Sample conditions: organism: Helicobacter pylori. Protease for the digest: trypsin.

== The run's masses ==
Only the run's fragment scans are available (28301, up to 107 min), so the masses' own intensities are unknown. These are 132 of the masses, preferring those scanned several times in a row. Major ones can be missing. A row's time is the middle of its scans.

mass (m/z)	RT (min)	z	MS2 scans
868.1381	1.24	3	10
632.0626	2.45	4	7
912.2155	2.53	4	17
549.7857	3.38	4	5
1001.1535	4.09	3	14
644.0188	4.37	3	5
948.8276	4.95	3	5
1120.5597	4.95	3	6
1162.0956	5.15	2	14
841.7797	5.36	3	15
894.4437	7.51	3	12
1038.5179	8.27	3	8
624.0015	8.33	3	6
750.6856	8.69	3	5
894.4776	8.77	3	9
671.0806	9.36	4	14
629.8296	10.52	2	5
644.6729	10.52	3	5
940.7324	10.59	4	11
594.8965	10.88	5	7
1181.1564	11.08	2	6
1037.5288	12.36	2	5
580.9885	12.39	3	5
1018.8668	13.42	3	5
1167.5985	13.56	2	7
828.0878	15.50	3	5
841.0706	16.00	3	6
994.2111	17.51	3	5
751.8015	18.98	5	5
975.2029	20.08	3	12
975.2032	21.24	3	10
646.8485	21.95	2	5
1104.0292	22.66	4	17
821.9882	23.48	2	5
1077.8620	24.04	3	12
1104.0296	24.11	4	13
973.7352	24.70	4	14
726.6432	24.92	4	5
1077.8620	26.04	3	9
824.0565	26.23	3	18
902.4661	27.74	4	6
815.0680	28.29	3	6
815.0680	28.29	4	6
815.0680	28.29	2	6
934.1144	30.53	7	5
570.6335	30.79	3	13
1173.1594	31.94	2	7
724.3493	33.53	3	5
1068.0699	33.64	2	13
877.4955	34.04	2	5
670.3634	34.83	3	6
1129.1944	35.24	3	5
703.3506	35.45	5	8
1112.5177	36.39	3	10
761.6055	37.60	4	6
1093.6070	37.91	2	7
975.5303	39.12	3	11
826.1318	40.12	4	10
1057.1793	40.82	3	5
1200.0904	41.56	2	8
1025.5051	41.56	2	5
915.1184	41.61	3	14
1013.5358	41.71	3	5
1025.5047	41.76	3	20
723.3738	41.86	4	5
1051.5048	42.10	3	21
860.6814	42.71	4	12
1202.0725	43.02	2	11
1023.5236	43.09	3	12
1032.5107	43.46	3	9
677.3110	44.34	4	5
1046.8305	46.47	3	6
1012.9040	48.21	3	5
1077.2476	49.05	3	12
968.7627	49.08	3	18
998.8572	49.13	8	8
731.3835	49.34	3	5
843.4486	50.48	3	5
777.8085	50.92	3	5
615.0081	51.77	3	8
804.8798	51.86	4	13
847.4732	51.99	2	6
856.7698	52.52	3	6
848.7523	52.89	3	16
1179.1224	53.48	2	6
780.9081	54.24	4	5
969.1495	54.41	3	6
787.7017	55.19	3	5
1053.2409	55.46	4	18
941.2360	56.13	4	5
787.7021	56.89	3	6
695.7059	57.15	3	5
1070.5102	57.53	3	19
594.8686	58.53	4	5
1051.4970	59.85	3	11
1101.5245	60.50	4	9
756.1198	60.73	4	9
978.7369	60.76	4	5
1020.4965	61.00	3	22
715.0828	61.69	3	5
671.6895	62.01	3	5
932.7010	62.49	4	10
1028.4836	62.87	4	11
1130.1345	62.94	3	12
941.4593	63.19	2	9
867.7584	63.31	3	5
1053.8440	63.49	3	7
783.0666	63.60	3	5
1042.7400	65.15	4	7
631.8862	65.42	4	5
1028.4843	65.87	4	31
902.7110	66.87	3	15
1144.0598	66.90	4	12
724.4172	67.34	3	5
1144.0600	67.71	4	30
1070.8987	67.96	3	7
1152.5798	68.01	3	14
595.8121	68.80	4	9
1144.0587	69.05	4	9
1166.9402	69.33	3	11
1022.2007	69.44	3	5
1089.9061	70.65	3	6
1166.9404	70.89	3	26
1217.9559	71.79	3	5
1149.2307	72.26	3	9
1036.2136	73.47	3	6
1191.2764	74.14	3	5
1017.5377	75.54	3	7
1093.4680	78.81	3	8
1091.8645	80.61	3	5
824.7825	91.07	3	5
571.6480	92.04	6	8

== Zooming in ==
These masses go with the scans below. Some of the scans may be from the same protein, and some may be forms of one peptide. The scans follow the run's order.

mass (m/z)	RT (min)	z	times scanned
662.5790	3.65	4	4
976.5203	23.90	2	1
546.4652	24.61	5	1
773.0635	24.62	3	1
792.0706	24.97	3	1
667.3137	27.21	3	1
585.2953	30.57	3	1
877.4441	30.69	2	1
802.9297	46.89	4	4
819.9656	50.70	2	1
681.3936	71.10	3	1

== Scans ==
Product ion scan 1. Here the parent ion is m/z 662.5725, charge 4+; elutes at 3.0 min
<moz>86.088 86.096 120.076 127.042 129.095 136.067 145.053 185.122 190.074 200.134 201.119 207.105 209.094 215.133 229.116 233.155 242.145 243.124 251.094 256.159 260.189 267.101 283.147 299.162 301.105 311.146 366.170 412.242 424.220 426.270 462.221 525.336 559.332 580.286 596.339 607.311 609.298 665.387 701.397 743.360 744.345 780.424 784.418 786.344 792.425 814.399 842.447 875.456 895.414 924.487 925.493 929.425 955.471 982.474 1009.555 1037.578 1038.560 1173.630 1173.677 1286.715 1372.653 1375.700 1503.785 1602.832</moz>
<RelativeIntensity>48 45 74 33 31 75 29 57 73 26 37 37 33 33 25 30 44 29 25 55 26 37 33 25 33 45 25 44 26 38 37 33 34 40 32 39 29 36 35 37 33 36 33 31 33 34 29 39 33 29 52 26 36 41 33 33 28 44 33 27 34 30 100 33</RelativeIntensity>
Ions assigned: y5 607.311, y8 +GFI 924.487, y9 +L 1037.578, y13 1375.700, y15 +GA 1503.785, y16 +V 1602.832, y17(2+) +F 875.456, immonium L/I 86.096
Matches:
* AYNIC(cam)EFFVGAGGSHLGFIQQGFK - 0.90
Source protein: DNA (cytosine-5-)-methyltransferase (A0A6F8E8E8)

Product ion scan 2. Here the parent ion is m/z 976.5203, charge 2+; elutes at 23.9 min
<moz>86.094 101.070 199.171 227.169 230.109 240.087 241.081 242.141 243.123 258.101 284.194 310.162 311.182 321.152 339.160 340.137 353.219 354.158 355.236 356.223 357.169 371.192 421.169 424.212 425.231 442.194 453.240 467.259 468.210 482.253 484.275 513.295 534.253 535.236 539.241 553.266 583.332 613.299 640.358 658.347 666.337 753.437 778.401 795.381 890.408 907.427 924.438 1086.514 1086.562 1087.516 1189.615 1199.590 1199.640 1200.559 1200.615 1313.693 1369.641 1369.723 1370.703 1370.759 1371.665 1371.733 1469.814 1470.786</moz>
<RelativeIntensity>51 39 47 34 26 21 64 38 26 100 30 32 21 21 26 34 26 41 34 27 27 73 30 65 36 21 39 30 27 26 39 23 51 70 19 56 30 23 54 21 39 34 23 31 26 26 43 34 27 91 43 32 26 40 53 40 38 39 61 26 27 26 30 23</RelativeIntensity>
Ions assigned: y3 +NYK 424.212, y4 +E 553.266, y5 +L 666.337, y6 +E 795.381, y8 +YQ 1086.514, y9 +L 1199.590, y11 +GI 1369.723, b3 +ILQ 355.236, b4 +E 484.275, b6 +VG 640.358, b7 +I 753.437, y8-17(2+) 535.236, b4-17 467.259, int GIL 284.194, int LQE 371.192, int YQE 421.169, int LYQE 534.253, immonium L/I 86.094, immonium Q 101.070
Matches:
* ILQEVGILYQELENYK - 0.99
Source protein: DNA (cytosine-5-)-methyltransferase (A0A6F8E8E8)

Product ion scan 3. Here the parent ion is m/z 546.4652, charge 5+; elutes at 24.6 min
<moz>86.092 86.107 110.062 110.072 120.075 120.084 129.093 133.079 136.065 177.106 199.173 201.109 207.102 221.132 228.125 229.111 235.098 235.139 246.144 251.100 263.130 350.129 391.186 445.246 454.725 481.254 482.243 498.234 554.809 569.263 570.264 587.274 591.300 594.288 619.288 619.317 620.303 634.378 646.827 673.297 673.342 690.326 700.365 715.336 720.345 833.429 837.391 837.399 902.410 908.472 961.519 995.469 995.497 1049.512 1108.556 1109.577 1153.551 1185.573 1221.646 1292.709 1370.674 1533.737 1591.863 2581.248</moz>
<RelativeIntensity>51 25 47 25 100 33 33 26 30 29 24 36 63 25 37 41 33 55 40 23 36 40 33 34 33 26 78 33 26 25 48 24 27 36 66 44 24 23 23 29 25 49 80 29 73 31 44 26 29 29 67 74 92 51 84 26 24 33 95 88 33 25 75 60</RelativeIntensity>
Ions assigned: y4 482.243, y5 +H 619.288, y5(3+) 207.102, y6 +T 720.345, y7 +L 833.429, y9(2+) +GA 481.254, y10 +F 1108.556, y13(2+) +AYS 715.336, y23 2581.248, b3 +FSD 350.129, b5 +IK 591.300, b9 1049.512, b12 +HIA 1370.674, b13 +Y 1533.737, immonium H 110.072
Matches:
* FSDIKGTWNHIAYSFGALTHGMFK - 0.99
Source protein: Glutamine synthetase (glnA, A0A2T6RRA6)

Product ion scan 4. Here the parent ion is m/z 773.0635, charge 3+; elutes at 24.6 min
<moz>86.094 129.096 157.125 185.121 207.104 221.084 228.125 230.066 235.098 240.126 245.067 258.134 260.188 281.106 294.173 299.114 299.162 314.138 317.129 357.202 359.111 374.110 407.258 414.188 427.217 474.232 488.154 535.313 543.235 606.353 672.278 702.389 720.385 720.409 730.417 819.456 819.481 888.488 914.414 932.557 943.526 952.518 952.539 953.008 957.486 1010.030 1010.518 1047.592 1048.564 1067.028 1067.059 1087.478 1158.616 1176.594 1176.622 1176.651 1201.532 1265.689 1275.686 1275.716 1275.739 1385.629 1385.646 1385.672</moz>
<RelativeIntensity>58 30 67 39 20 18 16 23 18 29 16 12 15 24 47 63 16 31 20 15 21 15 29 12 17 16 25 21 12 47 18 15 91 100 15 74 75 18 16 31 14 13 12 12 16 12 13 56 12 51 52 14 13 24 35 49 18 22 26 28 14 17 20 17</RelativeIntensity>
Ions assigned: y3 +IFK 407.258, y5 +AQ 606.353, y6 +N 720.409, y7 +V 819.481, y8 +L 932.557, y9 +D 1047.592, y10 +E 1176.622, y11 +V 1275.686, y12(2+) +K 702.389, y16(2+) 952.518, y17(2+) +D 1010.030, y18(2+) +N 1067.028, b5 543.235, b6 +E 672.278, b8 +LE 914.414, b12 1385.646, y10-18 1158.616, immonium L/I 86.094
Matches:
* ALNDEELEKVEDLVNAQIFK - 0.99
Source protein: Alanine--tRNA ligase (alaS, Q9ZJY5)

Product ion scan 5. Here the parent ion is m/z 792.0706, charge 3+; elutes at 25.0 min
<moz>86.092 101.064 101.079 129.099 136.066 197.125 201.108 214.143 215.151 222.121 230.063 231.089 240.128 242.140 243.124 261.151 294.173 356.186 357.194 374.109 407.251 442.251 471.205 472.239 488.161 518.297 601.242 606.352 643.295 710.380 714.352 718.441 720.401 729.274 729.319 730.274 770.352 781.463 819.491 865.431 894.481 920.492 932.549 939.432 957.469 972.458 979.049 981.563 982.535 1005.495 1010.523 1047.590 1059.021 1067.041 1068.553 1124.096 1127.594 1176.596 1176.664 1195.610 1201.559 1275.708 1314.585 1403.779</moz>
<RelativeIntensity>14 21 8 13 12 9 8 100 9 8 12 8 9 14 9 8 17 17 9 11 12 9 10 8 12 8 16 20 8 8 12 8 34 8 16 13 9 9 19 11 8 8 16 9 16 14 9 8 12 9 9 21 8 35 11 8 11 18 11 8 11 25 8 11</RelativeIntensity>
Ions assigned: y5 606.352, y6 +N 720.401, y8 +LV 932.549, y9 +D 1047.590, y11 +VE 1275.708, y12 +K 1403.779, y18(2+) 1067.041, b3 +(cam)-ALN 356.186, b6 +DEE 729.319, y4-17 518.297, int KVED 472.239, int NDEE 488.161
Matches:
* (cam)-ALNDEELEKVEDLVNAQIFK - 0.35
Source protein: Alanine--tRNA ligase (alaS, Q9ZJY5), if the peptide is right

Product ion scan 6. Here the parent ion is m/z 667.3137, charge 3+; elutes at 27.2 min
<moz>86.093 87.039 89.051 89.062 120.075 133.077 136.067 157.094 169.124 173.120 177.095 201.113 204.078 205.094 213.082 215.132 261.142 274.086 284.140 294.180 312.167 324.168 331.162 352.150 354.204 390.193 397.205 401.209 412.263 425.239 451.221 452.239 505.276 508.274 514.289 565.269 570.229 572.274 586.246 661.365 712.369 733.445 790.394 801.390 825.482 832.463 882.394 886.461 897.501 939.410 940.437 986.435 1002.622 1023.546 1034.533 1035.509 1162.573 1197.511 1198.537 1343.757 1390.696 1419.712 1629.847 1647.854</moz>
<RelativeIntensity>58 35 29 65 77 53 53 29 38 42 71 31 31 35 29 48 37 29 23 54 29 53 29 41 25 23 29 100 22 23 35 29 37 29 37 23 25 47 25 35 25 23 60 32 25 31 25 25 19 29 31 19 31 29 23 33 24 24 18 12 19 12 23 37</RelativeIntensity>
Ions assigned: y3 +EPR 401.209, y3(2+) 201.113, y4 +I 514.289, y5 +F 661.365, b11(2+) 570.229, immonium L/I 86.093
Matches:
* SSDGDLSHQDPSLFIEPR - 0.40
Source protein: DNA methylase (328_ICEHptfs4b_07, A0A060D094), if the peptide is right

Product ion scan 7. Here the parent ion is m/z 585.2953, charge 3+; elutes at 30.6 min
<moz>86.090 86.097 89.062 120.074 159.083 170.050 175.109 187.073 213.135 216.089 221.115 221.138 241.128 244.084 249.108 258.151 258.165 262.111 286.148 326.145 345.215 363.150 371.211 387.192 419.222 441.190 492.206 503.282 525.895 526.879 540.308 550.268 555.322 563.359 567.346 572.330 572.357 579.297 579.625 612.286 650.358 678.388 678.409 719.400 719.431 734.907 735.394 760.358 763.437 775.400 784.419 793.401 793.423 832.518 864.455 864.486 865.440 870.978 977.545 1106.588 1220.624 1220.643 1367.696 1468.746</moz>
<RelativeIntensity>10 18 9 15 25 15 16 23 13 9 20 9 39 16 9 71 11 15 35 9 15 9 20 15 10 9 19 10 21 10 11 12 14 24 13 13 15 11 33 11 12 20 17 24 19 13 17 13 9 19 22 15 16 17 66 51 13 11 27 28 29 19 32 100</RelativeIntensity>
Ions assigned: y4 563.359, y5 +D 678.388, y6 +D 793.423, y7 +A 864.455, y8 +I 977.545, y9 +E 1106.588, y10 +N 1220.624, y11 +F 1367.696, y12 +T 1468.746, y13(2+) +V 784.419, y6-18 775.400, a2 258.165, prec-18(3+) 579.297, prec-17(3+) 579.625, int TFNE 492.206, immonium L/I 86.097
Matches:
* WVTFNEIADDFLKR - 0.99
Source protein: Peptidoglycan deacetylase (pgdA, O25080)

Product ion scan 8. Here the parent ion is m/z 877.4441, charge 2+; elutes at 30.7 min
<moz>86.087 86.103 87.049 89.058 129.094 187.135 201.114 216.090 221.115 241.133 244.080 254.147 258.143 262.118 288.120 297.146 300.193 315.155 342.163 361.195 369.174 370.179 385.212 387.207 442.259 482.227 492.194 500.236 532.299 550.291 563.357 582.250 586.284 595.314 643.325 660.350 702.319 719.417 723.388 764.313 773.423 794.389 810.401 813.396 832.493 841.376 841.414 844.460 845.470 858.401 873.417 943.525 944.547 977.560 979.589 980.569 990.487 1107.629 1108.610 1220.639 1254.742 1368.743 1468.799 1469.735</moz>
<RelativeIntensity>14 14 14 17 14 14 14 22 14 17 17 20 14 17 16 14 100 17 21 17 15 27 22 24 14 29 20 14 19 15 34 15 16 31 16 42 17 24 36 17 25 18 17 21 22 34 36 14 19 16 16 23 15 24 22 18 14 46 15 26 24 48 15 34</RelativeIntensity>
The same neutral mass as scan 7, at another charge and at about the same time. Recurring here: scan 7's y4, y8 and y10.
Ions assigned: y4 563.357, y8 977.560, y10 +NE 1220.639, b3 +WVT 387.207, b7-17 873.417
Matches:
* WVTFNEIADDFLKR - 0.90
Source protein: Peptidoglycan deacetylase (pgdA, O25080)

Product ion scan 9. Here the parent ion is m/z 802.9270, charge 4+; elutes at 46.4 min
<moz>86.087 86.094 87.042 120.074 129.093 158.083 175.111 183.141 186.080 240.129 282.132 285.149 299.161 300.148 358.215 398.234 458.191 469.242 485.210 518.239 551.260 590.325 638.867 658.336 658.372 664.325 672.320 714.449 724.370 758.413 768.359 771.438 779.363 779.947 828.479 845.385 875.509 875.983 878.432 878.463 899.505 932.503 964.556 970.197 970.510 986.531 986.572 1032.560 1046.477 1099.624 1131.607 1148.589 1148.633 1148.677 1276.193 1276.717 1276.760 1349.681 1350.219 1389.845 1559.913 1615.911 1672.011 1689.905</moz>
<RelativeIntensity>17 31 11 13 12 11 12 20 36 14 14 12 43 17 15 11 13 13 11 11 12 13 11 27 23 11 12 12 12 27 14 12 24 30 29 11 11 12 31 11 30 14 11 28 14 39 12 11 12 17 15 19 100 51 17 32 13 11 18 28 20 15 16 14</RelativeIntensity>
Ions assigned: y8 964.556, y10 +PS 1148.633, y11 +K 1276.717, y11(2+) 638.867, y12 +L 1389.845, y22(2+) 1276.193, y23(2+) +F 1349.681, y25(3+) +PL 970.197, b9 1046.477, y10-17 1131.607, int PLF 358.215, int PLFC(cam) 518.239, immonium L/I 86.094
Matches:
* N(deam)ALPLFC(cam)NDVSLLSC(cam)ILKPSQSYGILKR at M+1 - 0.35
* NALPLFC(cam)NDVSLLSC(cam)ILKPSQSYGILKR at M+2 - 0.15
A deamidated peptide is hard to tell from a heavier isotope of the unmodified one.
Source protein: HAD-IA family hydrolase (HGK51_02910, A0ABD7CCS7), if the peptide is right

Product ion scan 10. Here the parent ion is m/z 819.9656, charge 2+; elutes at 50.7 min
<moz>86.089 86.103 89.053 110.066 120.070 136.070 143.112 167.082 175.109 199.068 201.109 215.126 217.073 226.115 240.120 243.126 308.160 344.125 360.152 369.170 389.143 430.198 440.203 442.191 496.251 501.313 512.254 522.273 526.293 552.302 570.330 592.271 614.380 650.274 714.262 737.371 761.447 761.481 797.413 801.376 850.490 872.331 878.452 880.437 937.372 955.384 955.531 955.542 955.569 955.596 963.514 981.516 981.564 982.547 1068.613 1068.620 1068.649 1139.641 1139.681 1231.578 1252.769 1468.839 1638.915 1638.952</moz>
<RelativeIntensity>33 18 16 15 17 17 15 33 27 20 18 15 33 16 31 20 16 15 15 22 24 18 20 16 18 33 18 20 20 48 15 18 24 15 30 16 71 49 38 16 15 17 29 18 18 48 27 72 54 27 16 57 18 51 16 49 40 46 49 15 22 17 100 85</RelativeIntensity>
Ions assigned: y5 501.313, y7 +FL 761.481, y8 +H(cam) 955.542, y9 +L 1068.620, y10 +A 1139.681, y10(2+) 570.330, y11 +L 1252.769, y13 +SE 1468.839, b4-18 369.170
Matches:
* GLSELALH(cam)FLGGVLR - 0.90
Source protein: Glutamine synthetase (glnA, A0A2T6RRA6)

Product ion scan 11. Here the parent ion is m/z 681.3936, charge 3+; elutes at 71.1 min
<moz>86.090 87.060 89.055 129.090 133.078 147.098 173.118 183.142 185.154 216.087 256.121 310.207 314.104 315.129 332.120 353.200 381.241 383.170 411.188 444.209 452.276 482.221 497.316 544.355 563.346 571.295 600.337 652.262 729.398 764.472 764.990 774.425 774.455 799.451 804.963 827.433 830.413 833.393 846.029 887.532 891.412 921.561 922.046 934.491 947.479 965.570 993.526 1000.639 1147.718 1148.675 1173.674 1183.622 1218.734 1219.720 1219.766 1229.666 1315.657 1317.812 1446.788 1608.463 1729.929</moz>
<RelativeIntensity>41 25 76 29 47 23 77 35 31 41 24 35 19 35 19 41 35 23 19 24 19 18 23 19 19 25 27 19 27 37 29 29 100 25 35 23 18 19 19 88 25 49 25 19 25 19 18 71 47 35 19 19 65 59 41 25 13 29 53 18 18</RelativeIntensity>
Ions assigned: y6 774.455, y7 +L 887.532, y8 +I 1000.639, y9 +F 1147.718, y10 +A 1218.734, y11 +V 1317.812, y13(2+) +PI 764.472, b4 444.209, int NEA 315.129
Matches:
* SLNEAPIVAFILPNLFKR - 0.90
Source protein: SAM-dependent methyltransferase (RGC63_04170, A0AAW9KKV5)

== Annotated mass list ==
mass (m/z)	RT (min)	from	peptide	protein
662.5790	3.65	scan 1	AYNIC(cam)EFFVGAGGSHLGFIQQGFK	DNA (cytosine-5-)-methyltransferase (A0A6F8E8E8)
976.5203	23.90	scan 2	ILQEVGILYQELENYK	DNA (cytosine-5-)-methyltransferase (A0A6F8E8E8)
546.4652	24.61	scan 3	FSDIKGTWNHIAYSFGALTHGMFK	glnA
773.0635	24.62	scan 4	ALNDEELEKVEDLVNAQIFK	alaS
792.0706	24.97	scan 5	(cam)-ALNDEELEKVEDLVNAQIFK (only a guess)	alaS, if the peptide is right
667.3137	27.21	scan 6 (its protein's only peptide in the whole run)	SSDGDLSHQDPSLFIEPR (only a guess)	DNA methylase (A0A060D094), if the peptide is right (rests on one peptide)
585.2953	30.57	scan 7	WVTFNEIADDFLKR	pgdA
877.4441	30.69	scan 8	WVTFNEIADDFLKR	pgdA
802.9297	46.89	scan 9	N(deam)ALPLFC(cam)NDVSLLSC(cam)ILKPSQSYGILKR at M+1 (only a guess)	HAD-IA family hydrolase (A0ABD7CCS7), if the peptide is right
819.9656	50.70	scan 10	GLSELALH(cam)FLGGVLR	glnA
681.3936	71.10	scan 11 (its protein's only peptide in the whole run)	SLNEAPIVAFILPNLFKR	SAM-dependent methyltransferase (A0AAW9KKV5) (rests on one peptide)

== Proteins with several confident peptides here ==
- Scans 1 and 2: 2 peptides of DNA (cytosine-5-)-methyltransferase (A0A6F8E8E8). These scans cover residues 2-25 and 138-153 of its 404 residues.
- Scans 3 and 10: 2 peptides of Glutamine synthetase (glnA, A0A2T6RRA6). These scans cover residues 31-54 and 299-313 of its 481 residues.